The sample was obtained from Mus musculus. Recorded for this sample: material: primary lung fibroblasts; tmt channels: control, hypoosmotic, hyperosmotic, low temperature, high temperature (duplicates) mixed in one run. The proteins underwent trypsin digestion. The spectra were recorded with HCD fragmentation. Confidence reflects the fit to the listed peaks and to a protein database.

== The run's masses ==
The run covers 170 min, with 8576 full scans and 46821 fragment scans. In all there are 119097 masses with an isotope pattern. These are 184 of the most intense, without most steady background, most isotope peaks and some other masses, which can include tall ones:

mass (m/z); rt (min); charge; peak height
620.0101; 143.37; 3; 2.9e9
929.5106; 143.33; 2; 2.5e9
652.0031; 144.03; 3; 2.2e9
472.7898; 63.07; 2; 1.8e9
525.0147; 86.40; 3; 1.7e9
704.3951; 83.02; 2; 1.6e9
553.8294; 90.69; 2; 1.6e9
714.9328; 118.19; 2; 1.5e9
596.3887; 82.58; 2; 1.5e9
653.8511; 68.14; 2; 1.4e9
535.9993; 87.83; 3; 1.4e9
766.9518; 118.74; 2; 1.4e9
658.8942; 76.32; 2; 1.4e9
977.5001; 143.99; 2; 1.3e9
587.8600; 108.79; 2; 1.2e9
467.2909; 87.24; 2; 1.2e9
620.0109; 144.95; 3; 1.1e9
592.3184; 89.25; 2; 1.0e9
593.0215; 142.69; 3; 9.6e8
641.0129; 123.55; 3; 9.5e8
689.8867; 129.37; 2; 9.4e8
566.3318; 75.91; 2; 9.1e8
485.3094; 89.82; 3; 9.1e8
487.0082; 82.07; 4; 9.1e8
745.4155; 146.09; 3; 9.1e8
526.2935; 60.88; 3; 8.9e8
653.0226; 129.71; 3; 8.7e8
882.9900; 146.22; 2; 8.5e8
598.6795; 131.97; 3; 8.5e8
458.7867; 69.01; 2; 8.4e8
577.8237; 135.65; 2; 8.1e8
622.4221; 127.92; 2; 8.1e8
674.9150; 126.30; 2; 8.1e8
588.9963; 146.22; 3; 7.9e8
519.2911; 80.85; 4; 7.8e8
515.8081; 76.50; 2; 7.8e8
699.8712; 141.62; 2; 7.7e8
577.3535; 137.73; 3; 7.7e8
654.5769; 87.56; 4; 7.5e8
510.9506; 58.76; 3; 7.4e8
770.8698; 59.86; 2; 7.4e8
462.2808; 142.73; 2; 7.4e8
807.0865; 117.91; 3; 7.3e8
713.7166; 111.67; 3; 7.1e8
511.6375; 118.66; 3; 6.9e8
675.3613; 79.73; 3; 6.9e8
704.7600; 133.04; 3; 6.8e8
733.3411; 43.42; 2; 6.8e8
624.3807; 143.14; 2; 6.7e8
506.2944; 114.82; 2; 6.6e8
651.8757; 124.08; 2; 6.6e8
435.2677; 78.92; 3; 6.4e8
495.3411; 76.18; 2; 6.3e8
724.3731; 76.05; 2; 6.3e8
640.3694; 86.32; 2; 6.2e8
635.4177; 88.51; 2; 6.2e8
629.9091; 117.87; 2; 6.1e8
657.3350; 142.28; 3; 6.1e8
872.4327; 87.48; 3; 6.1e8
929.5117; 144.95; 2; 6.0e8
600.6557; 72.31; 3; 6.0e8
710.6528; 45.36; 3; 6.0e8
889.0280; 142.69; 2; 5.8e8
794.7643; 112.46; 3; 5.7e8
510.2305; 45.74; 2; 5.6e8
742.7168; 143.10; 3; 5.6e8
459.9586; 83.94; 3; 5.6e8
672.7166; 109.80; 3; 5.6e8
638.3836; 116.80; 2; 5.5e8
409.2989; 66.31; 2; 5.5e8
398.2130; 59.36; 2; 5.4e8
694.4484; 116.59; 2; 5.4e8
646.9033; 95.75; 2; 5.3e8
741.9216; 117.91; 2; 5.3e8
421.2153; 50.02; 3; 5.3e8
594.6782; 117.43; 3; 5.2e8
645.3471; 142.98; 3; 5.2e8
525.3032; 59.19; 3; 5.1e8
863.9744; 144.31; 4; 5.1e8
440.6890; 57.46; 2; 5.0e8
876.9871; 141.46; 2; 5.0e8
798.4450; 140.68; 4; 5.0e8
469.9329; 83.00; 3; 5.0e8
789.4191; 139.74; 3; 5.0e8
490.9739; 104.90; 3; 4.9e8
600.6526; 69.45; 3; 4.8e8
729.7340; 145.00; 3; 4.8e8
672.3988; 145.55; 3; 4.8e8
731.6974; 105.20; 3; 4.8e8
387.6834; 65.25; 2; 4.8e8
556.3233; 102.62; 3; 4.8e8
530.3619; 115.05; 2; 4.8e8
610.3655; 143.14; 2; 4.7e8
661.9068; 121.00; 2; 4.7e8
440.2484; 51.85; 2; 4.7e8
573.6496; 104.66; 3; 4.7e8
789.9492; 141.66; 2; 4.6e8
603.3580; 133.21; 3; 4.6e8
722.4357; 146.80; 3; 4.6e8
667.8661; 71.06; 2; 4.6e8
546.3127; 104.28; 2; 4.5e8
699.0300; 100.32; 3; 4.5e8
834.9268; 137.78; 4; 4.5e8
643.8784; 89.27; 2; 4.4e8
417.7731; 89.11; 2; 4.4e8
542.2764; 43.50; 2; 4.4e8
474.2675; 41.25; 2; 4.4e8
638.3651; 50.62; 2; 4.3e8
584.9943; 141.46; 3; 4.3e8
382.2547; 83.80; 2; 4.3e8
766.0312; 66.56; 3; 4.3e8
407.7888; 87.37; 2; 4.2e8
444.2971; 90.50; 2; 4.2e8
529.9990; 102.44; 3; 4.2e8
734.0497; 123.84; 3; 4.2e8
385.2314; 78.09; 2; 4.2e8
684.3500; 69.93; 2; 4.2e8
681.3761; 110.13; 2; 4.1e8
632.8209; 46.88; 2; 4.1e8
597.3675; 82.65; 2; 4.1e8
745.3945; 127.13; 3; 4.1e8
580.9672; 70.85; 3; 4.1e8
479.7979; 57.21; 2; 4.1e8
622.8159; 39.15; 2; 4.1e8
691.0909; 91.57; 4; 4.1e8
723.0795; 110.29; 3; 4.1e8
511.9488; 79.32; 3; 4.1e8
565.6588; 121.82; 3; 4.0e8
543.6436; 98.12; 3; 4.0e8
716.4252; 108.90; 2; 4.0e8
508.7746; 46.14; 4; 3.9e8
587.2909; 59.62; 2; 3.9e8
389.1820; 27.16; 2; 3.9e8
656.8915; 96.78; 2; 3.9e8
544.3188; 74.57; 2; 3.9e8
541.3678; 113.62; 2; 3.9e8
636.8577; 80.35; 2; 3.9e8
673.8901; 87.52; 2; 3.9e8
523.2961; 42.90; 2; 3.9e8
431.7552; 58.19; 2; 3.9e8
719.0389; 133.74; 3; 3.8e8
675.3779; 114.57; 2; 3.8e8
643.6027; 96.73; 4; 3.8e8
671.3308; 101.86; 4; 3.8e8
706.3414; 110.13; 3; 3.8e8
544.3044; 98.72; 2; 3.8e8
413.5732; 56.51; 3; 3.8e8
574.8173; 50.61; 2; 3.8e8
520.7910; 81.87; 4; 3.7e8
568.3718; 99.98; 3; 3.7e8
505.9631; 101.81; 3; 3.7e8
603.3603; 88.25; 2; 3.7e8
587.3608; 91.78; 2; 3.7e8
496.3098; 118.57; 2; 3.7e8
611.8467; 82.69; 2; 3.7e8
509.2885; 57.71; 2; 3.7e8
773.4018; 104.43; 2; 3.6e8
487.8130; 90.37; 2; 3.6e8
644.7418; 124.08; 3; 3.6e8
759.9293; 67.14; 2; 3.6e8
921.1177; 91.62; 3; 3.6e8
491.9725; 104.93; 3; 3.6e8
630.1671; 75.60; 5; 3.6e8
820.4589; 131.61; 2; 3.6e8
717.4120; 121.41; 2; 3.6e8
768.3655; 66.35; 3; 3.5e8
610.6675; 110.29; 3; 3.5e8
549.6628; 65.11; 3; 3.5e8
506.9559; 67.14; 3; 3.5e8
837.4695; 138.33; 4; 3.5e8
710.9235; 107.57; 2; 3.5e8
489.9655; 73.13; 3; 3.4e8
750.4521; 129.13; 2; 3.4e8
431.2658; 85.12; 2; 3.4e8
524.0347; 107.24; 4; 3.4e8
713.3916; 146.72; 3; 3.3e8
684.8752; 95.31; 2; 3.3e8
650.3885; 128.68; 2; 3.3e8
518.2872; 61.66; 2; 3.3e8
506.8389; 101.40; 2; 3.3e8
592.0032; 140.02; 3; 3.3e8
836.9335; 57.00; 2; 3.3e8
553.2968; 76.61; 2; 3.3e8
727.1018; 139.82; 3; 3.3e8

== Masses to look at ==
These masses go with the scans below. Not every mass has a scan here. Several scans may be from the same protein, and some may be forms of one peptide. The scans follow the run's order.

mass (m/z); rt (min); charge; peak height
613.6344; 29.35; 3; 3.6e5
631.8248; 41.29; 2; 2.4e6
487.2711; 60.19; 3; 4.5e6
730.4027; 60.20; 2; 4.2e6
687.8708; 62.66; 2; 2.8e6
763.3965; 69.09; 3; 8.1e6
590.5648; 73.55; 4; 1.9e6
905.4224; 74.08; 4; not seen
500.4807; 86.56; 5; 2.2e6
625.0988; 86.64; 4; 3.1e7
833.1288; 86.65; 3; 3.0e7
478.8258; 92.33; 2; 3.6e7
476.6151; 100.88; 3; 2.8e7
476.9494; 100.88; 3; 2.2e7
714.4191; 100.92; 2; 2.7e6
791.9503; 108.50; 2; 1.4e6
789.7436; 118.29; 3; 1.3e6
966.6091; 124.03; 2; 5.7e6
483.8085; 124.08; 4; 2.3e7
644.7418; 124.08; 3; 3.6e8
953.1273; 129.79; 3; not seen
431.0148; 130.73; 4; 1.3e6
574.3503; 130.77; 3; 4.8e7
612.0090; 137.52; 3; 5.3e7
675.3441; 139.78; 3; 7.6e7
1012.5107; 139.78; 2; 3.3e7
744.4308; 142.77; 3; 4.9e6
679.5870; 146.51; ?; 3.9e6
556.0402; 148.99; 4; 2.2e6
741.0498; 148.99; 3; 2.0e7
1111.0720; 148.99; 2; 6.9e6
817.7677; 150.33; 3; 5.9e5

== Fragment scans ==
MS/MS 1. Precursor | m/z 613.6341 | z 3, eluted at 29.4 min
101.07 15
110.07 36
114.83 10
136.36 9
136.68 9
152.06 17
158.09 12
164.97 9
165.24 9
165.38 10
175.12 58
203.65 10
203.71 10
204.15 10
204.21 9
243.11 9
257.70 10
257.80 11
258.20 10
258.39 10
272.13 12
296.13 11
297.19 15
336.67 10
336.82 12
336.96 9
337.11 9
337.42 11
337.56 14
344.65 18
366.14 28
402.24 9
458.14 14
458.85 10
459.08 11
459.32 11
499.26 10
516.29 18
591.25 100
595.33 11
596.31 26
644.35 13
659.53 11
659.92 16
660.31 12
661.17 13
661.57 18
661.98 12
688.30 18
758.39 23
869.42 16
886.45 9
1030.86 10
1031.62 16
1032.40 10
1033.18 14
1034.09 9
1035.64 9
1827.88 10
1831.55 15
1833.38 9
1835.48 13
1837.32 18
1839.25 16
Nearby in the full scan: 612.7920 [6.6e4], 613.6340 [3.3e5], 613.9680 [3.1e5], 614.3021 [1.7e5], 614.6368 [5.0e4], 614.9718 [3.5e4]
Assignment: unassigned

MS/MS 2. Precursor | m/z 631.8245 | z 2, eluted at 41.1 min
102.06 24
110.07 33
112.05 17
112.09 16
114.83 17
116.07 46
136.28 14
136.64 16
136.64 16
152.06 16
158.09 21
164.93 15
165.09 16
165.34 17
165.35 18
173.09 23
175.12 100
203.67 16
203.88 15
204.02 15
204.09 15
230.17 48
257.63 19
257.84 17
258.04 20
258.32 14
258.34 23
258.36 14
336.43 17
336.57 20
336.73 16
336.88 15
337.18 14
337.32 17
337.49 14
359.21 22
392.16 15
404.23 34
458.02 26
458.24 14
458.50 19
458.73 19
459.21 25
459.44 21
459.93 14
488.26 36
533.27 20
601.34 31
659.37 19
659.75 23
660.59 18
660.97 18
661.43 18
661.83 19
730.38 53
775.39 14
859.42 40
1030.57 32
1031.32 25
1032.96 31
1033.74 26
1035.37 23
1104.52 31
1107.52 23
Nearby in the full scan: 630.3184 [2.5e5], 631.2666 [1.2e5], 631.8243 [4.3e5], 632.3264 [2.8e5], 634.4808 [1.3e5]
Assignment: [+229.1629]-EELEETQR
Estimated probability: 98%
Other possibilities: none close
Protein: Kinesin light chain 3 (Klc3, Q91W40)
Peak identities:
102.06: immonium E
112.09: immonium R-17
158.09: y1-17
175.12: y1
230.17: cleaved tag
359.21: b1
404.23: y3
488.26: b2
533.27: y4
601.34: b3
730.38: b4
775.39: y6
859.42: b5

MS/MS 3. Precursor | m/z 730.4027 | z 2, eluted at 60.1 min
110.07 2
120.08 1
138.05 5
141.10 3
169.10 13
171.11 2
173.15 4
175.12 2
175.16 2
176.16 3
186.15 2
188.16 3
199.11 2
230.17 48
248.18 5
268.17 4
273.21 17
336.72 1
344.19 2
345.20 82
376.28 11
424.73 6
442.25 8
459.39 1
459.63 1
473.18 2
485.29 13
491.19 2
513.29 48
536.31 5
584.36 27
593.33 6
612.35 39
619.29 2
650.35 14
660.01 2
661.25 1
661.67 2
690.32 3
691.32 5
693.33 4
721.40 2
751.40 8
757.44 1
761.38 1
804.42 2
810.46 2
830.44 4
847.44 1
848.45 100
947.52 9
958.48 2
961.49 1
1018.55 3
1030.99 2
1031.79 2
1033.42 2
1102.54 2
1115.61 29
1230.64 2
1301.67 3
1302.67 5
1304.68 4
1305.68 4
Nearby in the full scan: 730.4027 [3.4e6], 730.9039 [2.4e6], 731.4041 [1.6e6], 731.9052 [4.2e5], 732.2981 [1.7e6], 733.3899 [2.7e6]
Assignment: [+229.1629]-DPAVPTGGC[+57.0215]K[+229.1629]
Estimated probability: 99%
Other possibilities: none close
Protein: Aldehyde dehydrogenase family 16 member A1 (Aldh16a1, Q571I9)
Peak identities:
141.10: internal PA-28
169.10: internal PA
171.11: internal AV
199.11: internal PT
230.17: cleaved tag
268.17: internal PAV
345.20: b1
376.28: y1
424.73: y6(2+)
442.25: b2
473.18: internal PTGGC[+57.0215]
485.29: a3
513.29: b3
536.31: y2
584.36: a4
593.33: y3
612.35: b4
650.35: y4
721.40: precursor-18(2+)
751.40: y5
810.46: b6
830.44: y6-18
848.45: y6
947.52: y7
1018.55: y8
1115.61: y9

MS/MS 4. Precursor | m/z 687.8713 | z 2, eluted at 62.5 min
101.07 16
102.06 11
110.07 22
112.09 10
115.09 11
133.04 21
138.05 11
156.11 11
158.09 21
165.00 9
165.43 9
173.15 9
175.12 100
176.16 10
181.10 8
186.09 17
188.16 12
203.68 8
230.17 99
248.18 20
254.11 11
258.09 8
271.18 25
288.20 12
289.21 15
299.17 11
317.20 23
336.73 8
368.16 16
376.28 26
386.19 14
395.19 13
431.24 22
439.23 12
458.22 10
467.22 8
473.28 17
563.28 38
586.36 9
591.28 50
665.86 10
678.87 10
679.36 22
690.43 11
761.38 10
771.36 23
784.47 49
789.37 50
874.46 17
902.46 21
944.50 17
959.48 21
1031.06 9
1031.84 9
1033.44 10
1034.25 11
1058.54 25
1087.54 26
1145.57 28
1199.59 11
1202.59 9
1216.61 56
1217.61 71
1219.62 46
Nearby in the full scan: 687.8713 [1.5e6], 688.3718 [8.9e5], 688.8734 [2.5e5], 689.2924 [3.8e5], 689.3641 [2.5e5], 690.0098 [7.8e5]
Assignment: [+229.1629]-SNC[+57.0215]PTIGQIR
Estimated probability: 99%
Other possibilities: none close
Protein: Cathepsin B (Ctsb, P10605)
Peak identities:
101.07: immonium Q
112.09: immonium R-17
133.04: immonium C(cam)
158.09: y1-17
175.12: y1
186.09: internal GQ
230.17: cleaved tag
258.09: internal C[+57.0215]P
271.18: y2-17
288.20: y2
289.21: a1
299.17: internal IGQ
317.20: b1
431.24: b2
473.28: y4
563.28: a3
586.36: y5
591.28: b3
678.87: precursor-18(2+)
679.36: precursor-17(2+)
761.38: a5
771.36: b5-18
784.47: y7
789.37: b5
874.46: a6
902.46: b6
944.50: y8
959.48: b7
1058.54: y9
1087.54: b8

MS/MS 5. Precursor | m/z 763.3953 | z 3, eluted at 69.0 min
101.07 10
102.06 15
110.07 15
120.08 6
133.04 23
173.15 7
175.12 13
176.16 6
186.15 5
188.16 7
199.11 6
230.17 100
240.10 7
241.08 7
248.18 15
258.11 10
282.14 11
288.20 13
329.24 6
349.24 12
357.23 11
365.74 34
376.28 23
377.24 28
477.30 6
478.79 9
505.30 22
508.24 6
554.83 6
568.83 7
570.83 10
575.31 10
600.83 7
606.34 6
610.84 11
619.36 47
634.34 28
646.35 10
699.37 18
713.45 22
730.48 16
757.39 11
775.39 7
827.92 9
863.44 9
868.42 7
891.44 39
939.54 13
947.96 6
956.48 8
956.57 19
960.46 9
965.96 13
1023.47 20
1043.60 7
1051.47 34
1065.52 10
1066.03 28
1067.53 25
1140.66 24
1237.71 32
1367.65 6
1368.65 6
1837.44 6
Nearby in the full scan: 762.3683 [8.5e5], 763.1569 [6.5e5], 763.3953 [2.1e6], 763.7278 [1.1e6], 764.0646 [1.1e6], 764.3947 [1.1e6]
Assignment: [+229.1629]-FQEQEC[+57.0215]PPSPEPTRK[+229.1629]
Estimated probability: 99%
Other possibilities: none close
Protein: Ras-related protein R-Ras2 (Rras2, P62071)
Peak identities:
101.07: immonium Q
102.06: immonium E
120.08: immonium F
133.04: immonium C(cam)
199.11: internal PT
230.17: cleaved tag
240.10: internal QE-18
258.11: internal QE
282.14: internal PPS
349.24: a1
357.23: y4-17(2+)
365.74: y4(2+)
376.28: y1
377.24: b1
477.30: a2
478.79: y6(2+)
505.30: b2
508.24: internal PPSPE
570.83: y8(2+)
606.34: a3
610.84: y9-17(2+)
619.36: y9(2+)
634.34: b3
699.37: y10(2+)
713.45: y4-17
730.48: y4
757.39: precursor-18(3+)
827.92: y12(2+)
863.44: a5
891.44: b5
939.54: y6-17
956.48: y14(2+)
956.57: y6
1023.47: a6
1043.60: y7
1051.47: b6
1140.66: y8
1237.71: y9

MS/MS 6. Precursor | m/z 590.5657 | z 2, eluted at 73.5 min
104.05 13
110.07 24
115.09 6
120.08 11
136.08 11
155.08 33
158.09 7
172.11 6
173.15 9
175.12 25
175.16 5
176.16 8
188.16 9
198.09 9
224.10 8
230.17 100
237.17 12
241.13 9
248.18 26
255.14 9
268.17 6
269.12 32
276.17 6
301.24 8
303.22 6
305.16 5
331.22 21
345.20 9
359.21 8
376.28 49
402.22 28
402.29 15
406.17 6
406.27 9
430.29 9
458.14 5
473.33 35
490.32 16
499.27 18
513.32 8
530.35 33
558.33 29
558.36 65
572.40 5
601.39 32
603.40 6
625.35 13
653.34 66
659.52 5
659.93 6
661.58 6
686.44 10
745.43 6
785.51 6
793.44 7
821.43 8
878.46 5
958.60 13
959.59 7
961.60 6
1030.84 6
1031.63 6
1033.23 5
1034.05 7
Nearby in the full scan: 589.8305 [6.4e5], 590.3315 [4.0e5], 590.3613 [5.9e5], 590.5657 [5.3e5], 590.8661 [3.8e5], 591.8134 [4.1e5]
Assignment: no reliable match

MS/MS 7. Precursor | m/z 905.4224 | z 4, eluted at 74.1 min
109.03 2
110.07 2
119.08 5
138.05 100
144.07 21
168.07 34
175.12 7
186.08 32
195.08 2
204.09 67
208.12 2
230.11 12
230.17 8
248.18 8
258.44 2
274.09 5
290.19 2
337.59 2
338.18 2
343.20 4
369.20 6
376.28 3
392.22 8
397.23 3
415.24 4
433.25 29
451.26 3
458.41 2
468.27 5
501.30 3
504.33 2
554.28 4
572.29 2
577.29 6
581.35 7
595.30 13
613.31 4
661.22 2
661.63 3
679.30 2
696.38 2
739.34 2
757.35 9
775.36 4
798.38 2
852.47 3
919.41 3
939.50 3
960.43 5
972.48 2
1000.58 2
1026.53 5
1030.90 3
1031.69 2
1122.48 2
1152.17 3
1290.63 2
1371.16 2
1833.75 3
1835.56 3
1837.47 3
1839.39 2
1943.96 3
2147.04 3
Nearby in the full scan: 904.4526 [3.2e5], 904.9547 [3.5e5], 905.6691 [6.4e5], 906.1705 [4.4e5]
Assignment: not identified

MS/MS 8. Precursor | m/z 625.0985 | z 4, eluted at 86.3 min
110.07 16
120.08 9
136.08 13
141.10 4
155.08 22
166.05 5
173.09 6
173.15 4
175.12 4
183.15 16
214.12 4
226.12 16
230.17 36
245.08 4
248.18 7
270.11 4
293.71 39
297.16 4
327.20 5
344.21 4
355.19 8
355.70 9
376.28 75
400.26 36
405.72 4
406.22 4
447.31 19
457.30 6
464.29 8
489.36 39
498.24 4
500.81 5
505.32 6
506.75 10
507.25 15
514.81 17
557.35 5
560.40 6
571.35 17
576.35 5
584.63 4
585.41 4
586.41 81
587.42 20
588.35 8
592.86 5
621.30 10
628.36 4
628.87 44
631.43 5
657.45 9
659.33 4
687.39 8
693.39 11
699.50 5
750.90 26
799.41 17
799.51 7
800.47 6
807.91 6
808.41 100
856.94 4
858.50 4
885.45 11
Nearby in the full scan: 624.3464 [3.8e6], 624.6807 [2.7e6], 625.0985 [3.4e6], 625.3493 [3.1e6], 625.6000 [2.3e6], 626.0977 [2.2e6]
Assignment: [+229.1629]-K[+229.1629]PDQTLDEDDPGAAPLK[+229.1629]
Estimated probability: 99%
Other possibilities: none close
Protein: Basigin (Bsg, P18572)
Peak identities:
155.08: internal PG
226.12: internal PGA
230.17: cleaved tag
245.08: internal DE
270.11: internal DPG
293.71: y3(2+)
297.16: internal PGAA
376.28: y1
400.26: b3(2+)
464.29: b4(2+)
489.36: y2
514.81: b5(2+)
571.35: b6(2+)
586.41: y3
587.42: b1
628.87: b7(2+)
657.45: y4
693.39: b8(2+)
750.90: b9(2+)
799.41: b10-18(2+)
799.51: b3
808.41: b10(2+)
856.94: b11(2+)
885.45: b12(2+)

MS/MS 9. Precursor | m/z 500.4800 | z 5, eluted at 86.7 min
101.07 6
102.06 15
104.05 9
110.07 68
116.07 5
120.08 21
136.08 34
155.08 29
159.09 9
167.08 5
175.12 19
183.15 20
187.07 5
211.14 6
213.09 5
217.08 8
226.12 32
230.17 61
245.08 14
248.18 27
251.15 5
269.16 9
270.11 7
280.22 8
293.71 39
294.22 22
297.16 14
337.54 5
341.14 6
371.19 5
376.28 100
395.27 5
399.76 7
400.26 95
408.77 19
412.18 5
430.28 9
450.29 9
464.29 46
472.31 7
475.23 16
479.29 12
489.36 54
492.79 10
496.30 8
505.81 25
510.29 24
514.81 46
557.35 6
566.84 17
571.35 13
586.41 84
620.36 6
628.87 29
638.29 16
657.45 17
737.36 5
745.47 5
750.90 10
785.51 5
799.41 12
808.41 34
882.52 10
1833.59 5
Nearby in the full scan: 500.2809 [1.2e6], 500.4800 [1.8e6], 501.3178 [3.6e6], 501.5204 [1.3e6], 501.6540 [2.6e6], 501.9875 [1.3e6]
Assignment: [+229.1629]-K[+229.1629]PDQTLDEDDPGAAPLK[+229.1629] isolated at M+1
Estimated probability: 99%
Other possibilities: none close
Protein: Basigin (Bsg, P18572)
Peak identities:
101.07: immonium Q
102.06: immonium E
155.08: internal PG
183.15: internal PL-28
211.14: internal PL
213.09: internal PD
217.08: internal DE-28
226.12: internal PGA
230.17: cleaved tag
245.08: internal DE
270.11: internal DPG
293.71: y3(2+)
294.22: b1(2+)
297.16: internal PGAA
341.14: internal PDQ
376.28: y1
400.26: b3(2+)
464.29: b4(2+)
489.36: y2
505.81: b5-18(2+)
514.81: b5(2+)
571.35: b6(2+)
586.41: y3
628.87: b7(2+)
657.45: y4
750.90: b9(2+)
785.51: y6
799.41: b10-18(2+)
808.41: b10(2+)

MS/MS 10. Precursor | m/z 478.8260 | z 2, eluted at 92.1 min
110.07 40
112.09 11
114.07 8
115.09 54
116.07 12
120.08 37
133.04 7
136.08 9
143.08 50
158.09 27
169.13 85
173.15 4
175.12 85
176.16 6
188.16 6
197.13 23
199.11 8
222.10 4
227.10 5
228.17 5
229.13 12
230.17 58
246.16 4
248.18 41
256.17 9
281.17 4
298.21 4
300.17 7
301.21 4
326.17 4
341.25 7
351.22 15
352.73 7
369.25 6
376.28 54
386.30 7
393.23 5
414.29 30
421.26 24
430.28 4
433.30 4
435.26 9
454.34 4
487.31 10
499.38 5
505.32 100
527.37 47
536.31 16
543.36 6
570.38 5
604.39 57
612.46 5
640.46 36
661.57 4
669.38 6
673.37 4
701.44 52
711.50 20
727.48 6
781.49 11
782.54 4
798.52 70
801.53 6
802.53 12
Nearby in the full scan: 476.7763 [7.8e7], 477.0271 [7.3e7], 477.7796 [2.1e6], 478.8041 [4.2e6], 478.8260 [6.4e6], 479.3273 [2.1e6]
Assignment: [+229.1629]-LALALAR
Estimated probability: 65%
Other possibilities: [+229.1629]-LALLAAR (5%)
Protein: Golgin subfamily A member 1 (Golga1, Q9CW79) (or a close relative), if the peptide is right
Peak identities (first sequence):
112.09: immonium R-17
158.09: y1-17
175.12: y1
229.13: y2-17
230.17: cleaved tag
246.16: y2
386.30: a2
414.29: b2
430.28: y4
499.38: a3
527.37: b3
543.36: y5
711.50: b5
782.54: b6

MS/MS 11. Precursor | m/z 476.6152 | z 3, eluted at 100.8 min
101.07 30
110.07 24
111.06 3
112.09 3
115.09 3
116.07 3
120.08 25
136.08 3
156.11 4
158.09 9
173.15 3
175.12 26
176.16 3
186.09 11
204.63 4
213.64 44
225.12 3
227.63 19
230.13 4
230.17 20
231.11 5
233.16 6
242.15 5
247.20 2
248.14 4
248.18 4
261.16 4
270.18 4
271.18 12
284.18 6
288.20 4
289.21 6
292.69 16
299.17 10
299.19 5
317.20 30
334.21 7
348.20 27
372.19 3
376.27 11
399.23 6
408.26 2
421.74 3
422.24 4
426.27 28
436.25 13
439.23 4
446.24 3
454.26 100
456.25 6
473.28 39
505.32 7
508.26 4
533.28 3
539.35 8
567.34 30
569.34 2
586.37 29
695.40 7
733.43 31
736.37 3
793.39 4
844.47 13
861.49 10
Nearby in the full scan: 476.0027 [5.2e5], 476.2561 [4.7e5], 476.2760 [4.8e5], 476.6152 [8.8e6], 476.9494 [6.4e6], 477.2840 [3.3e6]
Assignment: [+229.1629]-SHLQFLGQLR
Estimated probability: 99%
Other possibilities: none close
Protein: Kinesin light chain 3 (Klc3, Q91W40)
Peak identities:
101.07: immonium Q
110.07: immonium H
112.09: immonium R-17
120.08: immonium F
158.09: y1-17
175.12: y1
186.09: internal GQ
227.63: b2(2+)
230.17: cleaved tag
233.16: internal FL-28
242.15: internal LQ
261.16: internal FL
271.18: y2-17
284.18: b3(2+)
288.20: y2
289.21: a1
299.17: internal LGQ
317.20: b1
348.20: b4(2+)
421.74: b5(2+)
426.27: a2
436.25: b2-18
446.24: internal QFLG
454.26: b2
456.25: y4-17
473.28: y4
539.35: a3
567.34: b3
569.34: y5-17
586.37: y5
695.40: b4
733.43: y6
844.47: y7-17
861.49: y7

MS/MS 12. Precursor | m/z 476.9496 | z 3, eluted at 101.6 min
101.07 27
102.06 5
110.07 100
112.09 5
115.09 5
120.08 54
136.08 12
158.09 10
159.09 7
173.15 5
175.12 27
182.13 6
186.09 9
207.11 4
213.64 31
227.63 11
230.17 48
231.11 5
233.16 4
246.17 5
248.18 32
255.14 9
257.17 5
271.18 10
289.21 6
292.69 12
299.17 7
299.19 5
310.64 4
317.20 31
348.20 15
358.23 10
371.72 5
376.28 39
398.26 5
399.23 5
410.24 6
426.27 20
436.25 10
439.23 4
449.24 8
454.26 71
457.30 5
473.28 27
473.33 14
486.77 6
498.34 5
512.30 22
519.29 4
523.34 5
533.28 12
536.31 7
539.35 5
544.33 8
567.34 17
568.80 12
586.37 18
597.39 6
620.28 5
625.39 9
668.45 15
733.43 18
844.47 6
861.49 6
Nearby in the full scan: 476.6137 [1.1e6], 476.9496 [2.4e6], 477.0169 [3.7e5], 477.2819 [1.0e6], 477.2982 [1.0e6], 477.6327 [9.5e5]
Assignment: [+229.1629]-SHLQFLGQLR isolated at M+1
Estimated probability: 99%
Other possibilities: none close
Protein: Kinesin light chain 3 (Klc3, Q91W40)
Peak identities:
101.07: immonium Q
110.07: immonium H
112.09: immonium R-17
120.08: immonium F
158.09: y1-17
175.12: y1
186.09: internal GQ
227.63: b2(2+)
230.17: cleaved tag
271.18: y2-17
289.21: a1
299.17: internal LGQ
317.20: b1
348.20: b4(2+)
399.23: y3-17
426.27: a2
436.25: b2-18
454.26: b2
473.28: y4
539.35: a3
567.34: b3
586.37: y5
733.43: y6
844.47: y7-17
861.49: y7

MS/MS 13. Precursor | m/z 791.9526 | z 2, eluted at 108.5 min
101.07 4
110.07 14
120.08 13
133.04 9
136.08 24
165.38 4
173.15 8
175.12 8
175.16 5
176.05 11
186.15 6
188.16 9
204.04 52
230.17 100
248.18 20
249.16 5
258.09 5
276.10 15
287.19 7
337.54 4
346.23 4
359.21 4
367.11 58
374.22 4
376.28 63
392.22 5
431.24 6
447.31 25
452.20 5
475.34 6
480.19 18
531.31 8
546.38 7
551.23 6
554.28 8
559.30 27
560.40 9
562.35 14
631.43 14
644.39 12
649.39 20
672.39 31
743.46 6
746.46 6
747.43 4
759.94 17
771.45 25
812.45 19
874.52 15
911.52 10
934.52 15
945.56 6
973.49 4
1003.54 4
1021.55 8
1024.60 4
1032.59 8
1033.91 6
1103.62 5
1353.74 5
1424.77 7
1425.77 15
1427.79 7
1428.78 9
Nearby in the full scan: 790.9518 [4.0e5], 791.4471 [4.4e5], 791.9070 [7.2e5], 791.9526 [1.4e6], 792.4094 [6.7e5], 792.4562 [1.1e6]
Assignment: [+229.1629]-GSGQLVYSWK[+229.1629]
Estimated probability: 99%
Other possibilities: none close
Protein: Tapasin-related protein (Tapbpl, Q8VD31)
Peak identities:
101.07: immonium Q
136.08: immonium Y
230.17: cleaved tag
287.19: b1
346.23: a2
374.22: b2
376.28: y1
431.24: b3
531.31: a4
559.30: b4
562.35: y2
644.39: a5
649.39: y3
672.39: b5
743.46: a6
771.45: b6
812.45: y4
911.52: y5
934.52: b7
1003.54: b8-18
1021.55: b8
1024.60: y6

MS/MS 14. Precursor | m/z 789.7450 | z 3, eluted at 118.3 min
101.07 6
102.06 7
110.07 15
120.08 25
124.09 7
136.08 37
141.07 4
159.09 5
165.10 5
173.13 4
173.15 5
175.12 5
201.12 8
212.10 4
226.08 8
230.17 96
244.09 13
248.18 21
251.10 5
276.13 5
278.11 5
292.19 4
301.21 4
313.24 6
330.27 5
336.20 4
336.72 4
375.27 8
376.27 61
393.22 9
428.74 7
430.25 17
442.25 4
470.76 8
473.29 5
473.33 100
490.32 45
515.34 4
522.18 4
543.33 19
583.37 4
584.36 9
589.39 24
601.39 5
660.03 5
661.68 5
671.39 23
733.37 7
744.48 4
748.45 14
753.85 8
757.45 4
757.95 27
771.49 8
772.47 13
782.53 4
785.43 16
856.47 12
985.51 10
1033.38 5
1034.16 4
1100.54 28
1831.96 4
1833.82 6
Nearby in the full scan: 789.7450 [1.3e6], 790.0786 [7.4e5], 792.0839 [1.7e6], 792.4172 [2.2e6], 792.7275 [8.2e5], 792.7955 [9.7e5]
Assignment: [+229.1629]-AEIQNAEDYNEIFQPK[+229.1629]
Estimated probability: 99%
Other possibilities: none close
Protein: Katanin p80 WD40 repeat-containing subunit B1 (Katnb1, Q8BG40)
Peak identities:
101.07: immonium Q
102.06: immonium E
120.08: immonium F
136.08: immonium Y
226.08: internal NE-18
230.17: cleaved tag
244.09: internal NE
276.13: internal FQ
278.11: internal YN
301.21: b1
376.27: y1
430.25: b2
473.33: y2
515.34: a3
522.18: internal EDYN
543.33: b3
583.37: y3-18
584.36: y3-17
601.39: y3
671.39: b4
748.45: y4
785.43: b5
856.47: b6
985.51: b7
1100.54: b8

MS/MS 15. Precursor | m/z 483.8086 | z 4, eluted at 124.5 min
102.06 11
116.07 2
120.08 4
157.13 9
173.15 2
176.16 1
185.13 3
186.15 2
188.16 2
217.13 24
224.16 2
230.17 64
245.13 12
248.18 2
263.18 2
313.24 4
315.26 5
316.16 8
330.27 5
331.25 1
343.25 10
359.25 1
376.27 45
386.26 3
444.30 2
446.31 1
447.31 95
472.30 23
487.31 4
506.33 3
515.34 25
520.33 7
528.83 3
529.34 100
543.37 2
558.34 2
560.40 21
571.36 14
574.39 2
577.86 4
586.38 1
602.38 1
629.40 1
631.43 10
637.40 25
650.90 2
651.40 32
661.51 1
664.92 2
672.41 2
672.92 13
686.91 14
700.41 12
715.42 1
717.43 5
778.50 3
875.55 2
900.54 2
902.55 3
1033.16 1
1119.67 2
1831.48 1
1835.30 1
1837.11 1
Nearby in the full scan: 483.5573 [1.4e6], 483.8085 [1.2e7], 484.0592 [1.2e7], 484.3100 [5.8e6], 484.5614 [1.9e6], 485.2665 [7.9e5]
Assignment: [+229.1629]-IEVEK[+229.1629]PFAIAK[+229.1629]
Estimated probability: 99%
Other possibilities: none close
Protein: Peptidyl-prolyl cis-trans isomerase B (Ppib, P24369)
Peak identities:
102.06: immonium E
120.08: immonium F
157.13: internal AI-28
185.13: internal AI
217.13: internal PF-28
224.16: y2(2+)
230.17: cleaved tag
245.13: internal PF
315.26: a1
316.16: internal PFA
343.25: b1
359.25: y1-17
376.27: y1
444.30: a2
447.31: y2
472.30: b2
487.31: internal EK[+229.1629]
520.33: b5-18(2+)
529.34: b5(2+)
543.37: a3
560.40: y3
571.36: b3
577.86: b6(2+)
586.38: internal VEK[+229.1629]
602.38: internal K[+229.1629]PF
631.43: y4
651.40: b7(2+)
672.41: a4
672.92: y8-17(2+)
686.91: b8(2+)
700.41: b4
715.42: internal EVEK[+229.1629]
778.50: y5
875.55: y6

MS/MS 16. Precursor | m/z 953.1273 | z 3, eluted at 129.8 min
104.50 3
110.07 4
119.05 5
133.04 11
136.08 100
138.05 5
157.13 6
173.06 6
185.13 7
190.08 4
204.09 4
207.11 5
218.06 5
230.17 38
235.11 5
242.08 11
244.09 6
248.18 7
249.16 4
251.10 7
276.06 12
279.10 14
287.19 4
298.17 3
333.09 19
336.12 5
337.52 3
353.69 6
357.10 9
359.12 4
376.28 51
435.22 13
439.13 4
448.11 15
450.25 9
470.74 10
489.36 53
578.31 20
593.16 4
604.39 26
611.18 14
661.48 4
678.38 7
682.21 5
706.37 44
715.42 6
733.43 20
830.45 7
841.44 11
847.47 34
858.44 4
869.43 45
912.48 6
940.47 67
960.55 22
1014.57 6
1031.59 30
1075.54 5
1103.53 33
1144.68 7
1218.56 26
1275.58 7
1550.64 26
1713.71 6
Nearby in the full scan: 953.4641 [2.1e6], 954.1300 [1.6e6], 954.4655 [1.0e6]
Assignment: [+229.1629]-GYQQYAYDGC[+57.0215]DYIALNEDLK[+229.1629]
Estimated probability: 99%
Other possibilities: none close
Protein: H-2 class I histocompatibility antigen, K-B alpha chain (H2-K1, P01901)
Peak identities:
133.04: immonium C(cam)
136.08: immonium Y
157.13: internal IA-28
173.06: internal DG
185.13: internal IA
207.11: internal YA-28
218.06: internal GC[+57.0215]
230.17: cleaved tag
235.11: internal YA
244.09: internal NE
251.10: internal YD-28
276.06: internal C[+57.0215]D
279.10: internal YD
287.19: b1
333.09: internal DGC[+57.0215]
336.12: internal YDG
359.12: internal NED
376.28: y1
439.13: internal C[+57.0215]DY
448.11: internal DGC[+57.0215]D
450.25: b2
489.36: y2
578.31: b3
604.39: y3
678.38: a4
706.37: b4
715.42: y4-18
733.43: y4
830.45: y5-17
841.44: a5
847.47: y5
869.43: b5
912.48: a6
940.47: b6
960.55: y6
1014.57: y7-17
1031.59: y7
1075.54: a7
1103.53: b7
1144.68: y8
1218.56: b8
1275.58: b9
1550.64: b11
1713.71: b12

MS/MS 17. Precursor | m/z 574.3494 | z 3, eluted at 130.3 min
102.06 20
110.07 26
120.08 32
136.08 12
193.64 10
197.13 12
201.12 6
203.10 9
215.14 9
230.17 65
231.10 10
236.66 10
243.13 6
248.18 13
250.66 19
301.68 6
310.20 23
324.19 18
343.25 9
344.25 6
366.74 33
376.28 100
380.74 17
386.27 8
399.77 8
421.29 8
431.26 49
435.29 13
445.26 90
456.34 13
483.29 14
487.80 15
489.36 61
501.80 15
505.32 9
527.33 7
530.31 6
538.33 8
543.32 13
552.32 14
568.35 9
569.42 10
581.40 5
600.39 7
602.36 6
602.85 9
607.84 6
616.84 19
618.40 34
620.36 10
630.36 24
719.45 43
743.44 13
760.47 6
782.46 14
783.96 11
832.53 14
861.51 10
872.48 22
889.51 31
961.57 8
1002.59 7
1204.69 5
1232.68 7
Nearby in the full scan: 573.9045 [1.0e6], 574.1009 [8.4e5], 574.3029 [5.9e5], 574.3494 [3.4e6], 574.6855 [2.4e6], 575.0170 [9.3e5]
Assignment: [+229.1629]-RNFLELTELK[+229.1629]
Estimated probability: 99%
Other possibilities: none close
Protein: V-type proton ATPase 116 kDa subunit a 1 (Atp6v0a1, Q9Z1G4)
Peak identities:
102.06: immonium E
120.08: immonium F
193.64: b1(2+)
197.13: internal LT-18
203.10: internal TE-28
215.14: internal LT
230.17: cleaved tag
231.10: internal TE
243.13: internal LE
250.66: b2(2+)
324.19: b3(2+)
376.28: y1
380.74: b4(2+)
386.27: b1
445.26: b5(2+)
483.29: b2-17
489.36: y2
501.80: b6(2+)
543.32: b7-18(2+)
552.32: b7(2+)
568.35: precursor-18(3+)
600.39: y3-18
602.36: y8-18(2+)
607.84: b8-18(2+)
616.84: b8(2+)
618.40: y3
630.36: b3-17
719.45: y4
743.44: b4-17
760.47: b4
832.53: y5
861.51: a5
872.48: b5-17
889.51: b5
961.57: y6
1002.59: b6
1204.69: a8
1232.68: b8

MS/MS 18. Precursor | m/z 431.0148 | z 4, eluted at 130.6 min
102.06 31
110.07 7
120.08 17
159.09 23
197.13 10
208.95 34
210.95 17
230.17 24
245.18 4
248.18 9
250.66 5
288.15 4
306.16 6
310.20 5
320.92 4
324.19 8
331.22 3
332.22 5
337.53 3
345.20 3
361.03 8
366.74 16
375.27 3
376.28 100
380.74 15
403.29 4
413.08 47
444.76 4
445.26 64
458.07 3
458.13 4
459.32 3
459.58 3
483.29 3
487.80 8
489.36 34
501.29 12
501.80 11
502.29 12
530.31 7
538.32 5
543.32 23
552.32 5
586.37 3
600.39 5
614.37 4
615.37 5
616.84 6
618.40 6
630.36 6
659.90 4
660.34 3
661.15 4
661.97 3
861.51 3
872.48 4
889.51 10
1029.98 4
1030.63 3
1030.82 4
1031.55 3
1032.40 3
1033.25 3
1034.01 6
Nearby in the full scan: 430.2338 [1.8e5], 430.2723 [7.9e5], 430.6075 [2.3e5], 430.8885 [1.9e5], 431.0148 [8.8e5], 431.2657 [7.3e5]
The same neutral mass as scan 17, at another charge and at about the same time. The peaks in common include that scan's b5, b5(2+), b6(2+), b7(2+), b8(2+), y1, y2 and y3.
Assignment: [+229.1629]-RNFLELTELK[+229.1629]
Estimated probability: 99%
Other possibilities: none close
Protein: V-type proton ATPase 116 kDa subunit a 1 (Atp6v0a1, Q9Z1G4)
Peak identities:
102.06: immonium E
120.08: immonium F
230.17: cleaved tag
245.18: y2(2+)
250.66: b2(2+)
324.19: b3(2+)
376.28: y1
380.74: b4(2+)
445.26: b5(2+)
483.29: b2-17
489.36: y2
501.80: b6(2+)
543.32: b7-18(2+)
552.32: b7(2+)
600.39: y3-18
616.84: b8(2+)
618.40: y3
630.36: b3-17
861.51: a5
872.48: b5-17
889.51: b5

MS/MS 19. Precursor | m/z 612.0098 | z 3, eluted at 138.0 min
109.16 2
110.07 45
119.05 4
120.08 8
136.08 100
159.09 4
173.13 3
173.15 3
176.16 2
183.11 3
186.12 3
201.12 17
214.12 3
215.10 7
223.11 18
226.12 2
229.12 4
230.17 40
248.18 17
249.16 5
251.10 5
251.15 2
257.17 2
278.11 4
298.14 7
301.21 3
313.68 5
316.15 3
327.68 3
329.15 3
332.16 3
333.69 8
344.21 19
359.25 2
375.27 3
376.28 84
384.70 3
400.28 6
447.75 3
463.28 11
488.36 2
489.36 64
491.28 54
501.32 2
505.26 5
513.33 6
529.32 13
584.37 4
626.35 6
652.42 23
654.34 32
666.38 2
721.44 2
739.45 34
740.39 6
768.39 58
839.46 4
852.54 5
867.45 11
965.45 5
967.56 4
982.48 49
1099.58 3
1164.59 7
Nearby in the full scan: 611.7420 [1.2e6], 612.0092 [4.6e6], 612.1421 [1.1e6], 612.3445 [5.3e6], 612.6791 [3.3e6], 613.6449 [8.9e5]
Assignment: [+229.1629]-NFYNVDISYLK[+229.1629]
Estimated probability: 99%
Other possibilities: none close
Protein: Cathepsin B (Ctsb, P10605)
Peak identities:
120.08: immonium F
136.08: immonium Y
173.13: internal IS-28
183.11: internal IS-18
186.12: internal NV-28
201.12: internal IS
214.12: internal NV
215.10: internal VD
223.11: internal SY-28
229.12: internal DI
230.17: cleaved tag
251.10: internal SY
278.11: internal YN
298.14: internal DIS-18
316.15: internal DIS
329.15: internal NVD
344.21: b1
359.25: y1-17
376.28: y1
463.28: a2
489.36: y2
491.28: b2
626.35: a3
652.42: y3
654.34: b3
721.44: y4-18
739.45: y4
740.39: a4
768.39: b4
839.46: a5
852.54: y5
867.45: b5
965.45: b6-17
967.56: y6
982.48: b6
1164.59: b8-18

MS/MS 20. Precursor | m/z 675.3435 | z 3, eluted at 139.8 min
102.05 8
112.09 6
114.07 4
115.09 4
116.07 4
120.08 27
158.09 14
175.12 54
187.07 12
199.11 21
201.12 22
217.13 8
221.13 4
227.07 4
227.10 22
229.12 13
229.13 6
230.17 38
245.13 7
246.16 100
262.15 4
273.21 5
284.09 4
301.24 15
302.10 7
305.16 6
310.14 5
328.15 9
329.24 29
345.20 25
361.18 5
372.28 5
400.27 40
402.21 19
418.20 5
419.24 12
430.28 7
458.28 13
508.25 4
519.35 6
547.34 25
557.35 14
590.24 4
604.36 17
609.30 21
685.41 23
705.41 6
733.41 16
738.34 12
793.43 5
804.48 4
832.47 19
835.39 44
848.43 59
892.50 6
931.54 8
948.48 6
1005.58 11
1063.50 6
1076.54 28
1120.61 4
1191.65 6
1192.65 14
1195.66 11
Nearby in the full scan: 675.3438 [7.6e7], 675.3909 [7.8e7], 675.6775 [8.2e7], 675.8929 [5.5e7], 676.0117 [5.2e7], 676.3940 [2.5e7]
Assignment: [+229.1629]-VAFGEDIDLPETFDAR
Estimated probability: 99%
Other possibilities: none close
Protein: Cathepsin B (Ctsb, P10605)
Peak identities:
102.05: immonium E
112.09: immonium R-17
120.08: immonium F
158.09: y1-17
175.12: y1
187.07: internal GE
199.11: internal PE-28
201.12: internal DI-28
227.10: internal PE
229.12: internal DI
229.13: y2-17
230.17: cleaved tag
246.16: y2
284.09: internal GED-18
301.24: a1
302.10: internal GED
310.14: internal PET-18
328.15: internal PET
329.24: b1
361.18: y3
372.28: a2
400.27: b2
418.20: y7(2+)
508.25: y4
519.35: a3
547.34: b3
590.24: internal PETFD
604.36: b4
609.30: y5
705.41: a5
733.41: b5
738.34: y6
835.39: y7
848.43: b6
948.48: y8
1063.50: y9
1076.54: b8
Probable co-eluting peptide: [+229.1629]-DIVQFVPFR/2 at m/z 675.39, with y3 419.24, b2 458.28, b3 557.35, b4 685.41, y6 793.43, b5 832.47, y7 892.50, b6 931.54, y8 1005.58

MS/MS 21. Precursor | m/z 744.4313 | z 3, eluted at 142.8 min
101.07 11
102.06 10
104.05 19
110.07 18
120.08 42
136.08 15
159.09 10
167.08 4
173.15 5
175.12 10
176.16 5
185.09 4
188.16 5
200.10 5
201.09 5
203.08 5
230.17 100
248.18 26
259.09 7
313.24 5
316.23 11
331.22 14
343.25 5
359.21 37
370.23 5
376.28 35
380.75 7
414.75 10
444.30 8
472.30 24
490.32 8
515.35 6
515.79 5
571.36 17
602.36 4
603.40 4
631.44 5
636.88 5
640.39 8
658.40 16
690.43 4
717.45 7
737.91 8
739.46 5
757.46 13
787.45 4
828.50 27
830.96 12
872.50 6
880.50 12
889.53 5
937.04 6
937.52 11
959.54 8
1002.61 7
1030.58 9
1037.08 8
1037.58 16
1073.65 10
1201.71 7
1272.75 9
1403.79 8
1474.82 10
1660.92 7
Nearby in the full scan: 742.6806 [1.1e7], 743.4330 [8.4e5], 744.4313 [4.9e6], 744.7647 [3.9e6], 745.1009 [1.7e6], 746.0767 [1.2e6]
Assignment: [+229.1629]-EIVSVAMAQALEEVRK[+229.1629]
Estimated probability: 99%
Other possibilities: none close
Protein: Golgin subfamily A member 1 (Golga1, Q9CW79)
Peak identities:
101.07: immonium Q
102.06: immonium E
104.05: immonium M
200.10: internal AQ
203.08: internal AM
230.17: cleaved tag
259.09: internal EE
316.23: y3(2+)
331.22: a1
359.21: b1
376.28: y1
380.75: y4(2+)
444.30: a2
472.30: b2
515.35: y2-17
571.36: b3
631.44: y3
636.88: y9(2+)
640.39: b4-18
658.40: b4
737.91: y11(2+)
739.46: b5-18
757.46: b5
787.45: y12(2+)
828.50: b6
830.96: y13(2+)
872.50: y5-17
880.50: y14(2+)
889.53: y5
937.04: y15(2+)
959.54: b7
1002.61: y6
1030.58: b8
1073.65: y7
1201.71: y8
1272.75: y9
1403.79: y10
1474.82: y11
1660.92: y13

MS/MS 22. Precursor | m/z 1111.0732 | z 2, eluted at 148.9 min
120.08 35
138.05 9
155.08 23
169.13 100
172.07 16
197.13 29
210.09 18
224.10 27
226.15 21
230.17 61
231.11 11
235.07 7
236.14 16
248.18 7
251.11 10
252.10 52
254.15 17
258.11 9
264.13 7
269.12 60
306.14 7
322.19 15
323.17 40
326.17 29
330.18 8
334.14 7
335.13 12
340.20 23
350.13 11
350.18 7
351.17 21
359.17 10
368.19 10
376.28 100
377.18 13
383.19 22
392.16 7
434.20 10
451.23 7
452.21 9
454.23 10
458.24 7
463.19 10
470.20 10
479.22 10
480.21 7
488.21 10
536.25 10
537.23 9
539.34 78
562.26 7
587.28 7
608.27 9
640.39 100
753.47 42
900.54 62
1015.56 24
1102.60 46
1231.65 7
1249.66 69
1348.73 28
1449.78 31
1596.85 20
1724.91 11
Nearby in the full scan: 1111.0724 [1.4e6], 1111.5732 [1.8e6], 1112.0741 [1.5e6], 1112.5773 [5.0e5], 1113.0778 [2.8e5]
Assignment: NGPVEGAFTVFSDFLTYK[+229.1629]
Estimated probability: 99%
Other possibilities: none close
Protein: Cathepsin B (Ctsb, P10605)
Peak identities:
120.08: immonium F
155.08: internal GP
169.13: internal PV-28
172.07: b2
197.13: internal PV
230.17: cleaved tag
251.11: b3-18
252.10: b3-17
254.15: internal GPV
258.11: internal EGA
269.12: b3
326.17: internal PVE
340.20: a4
350.13: internal FSD
350.18: b4-18
351.17: b4-17
368.19: b4
376.28: y1
377.18: internal GAFT
383.19: internal GPVE
454.23: internal PVEGA
479.22: b5-18
480.21: b5-17
536.25: b6-18
537.23: b6-17
539.34: y2
608.27: b7-17
640.39: y3
753.47: y4
900.54: y5
1015.56: y6
1102.60: y7
1231.65: y8-18
1249.66: y8
1348.73: y9
1449.78: y10
1596.85: y11
1724.91: y13

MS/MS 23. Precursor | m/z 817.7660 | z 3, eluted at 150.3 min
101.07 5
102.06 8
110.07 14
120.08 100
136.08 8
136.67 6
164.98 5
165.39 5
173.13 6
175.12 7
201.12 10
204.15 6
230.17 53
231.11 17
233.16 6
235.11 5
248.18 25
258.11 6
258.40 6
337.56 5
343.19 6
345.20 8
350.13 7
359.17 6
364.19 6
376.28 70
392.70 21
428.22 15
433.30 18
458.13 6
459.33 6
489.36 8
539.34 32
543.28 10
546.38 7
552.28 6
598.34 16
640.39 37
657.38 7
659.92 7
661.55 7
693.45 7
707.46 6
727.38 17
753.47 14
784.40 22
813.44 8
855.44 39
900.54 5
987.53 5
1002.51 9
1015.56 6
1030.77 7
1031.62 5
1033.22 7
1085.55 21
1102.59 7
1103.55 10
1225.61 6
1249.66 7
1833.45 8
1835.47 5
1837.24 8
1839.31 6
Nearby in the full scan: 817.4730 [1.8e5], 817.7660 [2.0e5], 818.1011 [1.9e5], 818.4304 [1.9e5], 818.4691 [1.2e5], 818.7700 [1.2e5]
Against scan 22, the neutral mass is about 230.14 Da heavier. Shared peaks include that scan's y1, y2, y3, y4, y5, y6, y7 and y8. Shifted by that mass: that scan's b4 to 598.34.
Assignment: [+229.1629]-N[+0.9840]GPVEGAFTVFSDFLTYK[+229.1629]
Estimated probability: 99%
Other possibilities: none close
Protein: Cathepsin B (Ctsb, P10605)
Peak identities:
102.06: immonium E
120.08: immonium F
136.08: immonium Y
173.13: internal TV-28
201.12: internal TV
230.17: cleaved tag
235.11: internal FS
258.11: internal EGA
345.20: b1
350.13: internal FSD
376.28: y1
539.34: y2
598.34: b4
640.39: y3
727.38: b5
753.47: y4
784.40: b6
855.44: b7
900.54: y5
1002.51: b8
1015.56: y6
1085.55: b9-18
1102.59: y7
1103.55: b9
1249.66: y8

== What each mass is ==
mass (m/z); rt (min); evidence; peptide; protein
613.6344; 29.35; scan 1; no label; -
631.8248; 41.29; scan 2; [+229.1629]-EELEETQR; Klc3
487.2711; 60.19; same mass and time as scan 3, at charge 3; [+229.1629]-DPAVPTGGC[+57.0215]K[+229.1629]; Aldh16a1
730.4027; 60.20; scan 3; [+229.1629]-DPAVPTGGC[+57.0215]K[+229.1629]; Aldh16a1
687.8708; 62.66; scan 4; [+229.1629]-SNC[+57.0215]PTIGQIR; Ctsb
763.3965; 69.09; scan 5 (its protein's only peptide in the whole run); [+229.1629]-FQEQEC[+57.0215]PPSPEPTRK[+229.1629]; Rras2 (rests on one peptide)
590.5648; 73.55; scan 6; no label; -
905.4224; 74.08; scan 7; no label; -
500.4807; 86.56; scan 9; [+229.1629]-K[+229.1629]PDQTLDEDDPGAAPLK[+229.1629] isolated at M+1; Bsg
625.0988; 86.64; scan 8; [+229.1629]-K[+229.1629]PDQTLDEDDPGAAPLK[+229.1629]; Bsg
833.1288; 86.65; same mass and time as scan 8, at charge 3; [+229.1629]-K[+229.1629]PDQTLDEDDPGAAPLK[+229.1629]; Bsg
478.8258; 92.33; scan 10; [+229.1629]-LALALAR (uncertain); Golga1 (or a close relative), if the peptide is right
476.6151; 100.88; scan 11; [+229.1629]-SHLQFLGQLR; Klc3
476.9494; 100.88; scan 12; [+229.1629]-SHLQFLGQLR isolated at M+1; Klc3
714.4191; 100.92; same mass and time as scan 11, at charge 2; [+229.1629]-SHLQFLGQLR; Klc3
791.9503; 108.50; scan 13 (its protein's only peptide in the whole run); [+229.1629]-GSGQLVYSWK[+229.1629]; Tapbpl (rests on one peptide)
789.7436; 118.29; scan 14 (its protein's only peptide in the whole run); [+229.1629]-AEIQNAEDYNEIFQPK[+229.1629]; Katnb1 (rests on one peptide)
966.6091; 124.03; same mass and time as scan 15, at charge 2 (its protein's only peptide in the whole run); [+229.1629]-IEVEK[+229.1629]PFAIAK[+229.1629]; Ppib (rests on one peptide)
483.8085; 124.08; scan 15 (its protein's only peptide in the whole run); [+229.1629]-IEVEK[+229.1629]PFAIAK[+229.1629]; Ppib (rests on one peptide)
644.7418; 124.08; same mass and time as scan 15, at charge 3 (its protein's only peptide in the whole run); [+229.1629]-IEVEK[+229.1629]PFAIAK[+229.1629]; Ppib (rests on one peptide)
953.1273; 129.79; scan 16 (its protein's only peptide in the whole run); [+229.1629]-GYQQYAYDGC[+57.0215]DYIALNEDLK[+229.1629]; H2-K1 (rests on one peptide)
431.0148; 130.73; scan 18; [+229.1629]-RNFLELTELK[+229.1629]; Atp6v0a1
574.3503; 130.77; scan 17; [+229.1629]-RNFLELTELK[+229.1629]; Atp6v0a1
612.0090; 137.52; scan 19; [+229.1629]-NFYNVDISYLK[+229.1629]; Ctsb
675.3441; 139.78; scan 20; [+229.1629]-VAFGEDIDLPETFDAR; Ctsb
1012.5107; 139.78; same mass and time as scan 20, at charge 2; [+229.1629]-VAFGEDIDLPETFDAR; Ctsb
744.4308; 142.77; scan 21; [+229.1629]-EIVSVAMAQALEEVRK[+229.1629]; Golga1
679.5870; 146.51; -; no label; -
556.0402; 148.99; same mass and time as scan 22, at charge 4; NGPVEGAFTVFSDFLTYK[+229.1629]; Ctsb
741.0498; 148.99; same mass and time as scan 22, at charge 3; NGPVEGAFTVFSDFLTYK[+229.1629]; Ctsb
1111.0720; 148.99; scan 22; NGPVEGAFTVFSDFLTYK[+229.1629]; Ctsb
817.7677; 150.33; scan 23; [+229.1629]-N[+0.9840]GPVEGAFTVFSDFLTYK[+229.1629]; Ctsb

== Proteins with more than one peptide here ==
- Scans 2, 11 and 12: 2 peptides of Kinesin light chain 3 (Klc3, Q91W40). These scans cover residues 121-128 and 145-154 of its 508 residues.
- Scans 4, 19, 20, 22 and 23: 4 peptides of Cathepsin B (Ctsb, P10605). These scans cover residues 46-56, 72-87, 91-100 and 246-263 of its 339 residues.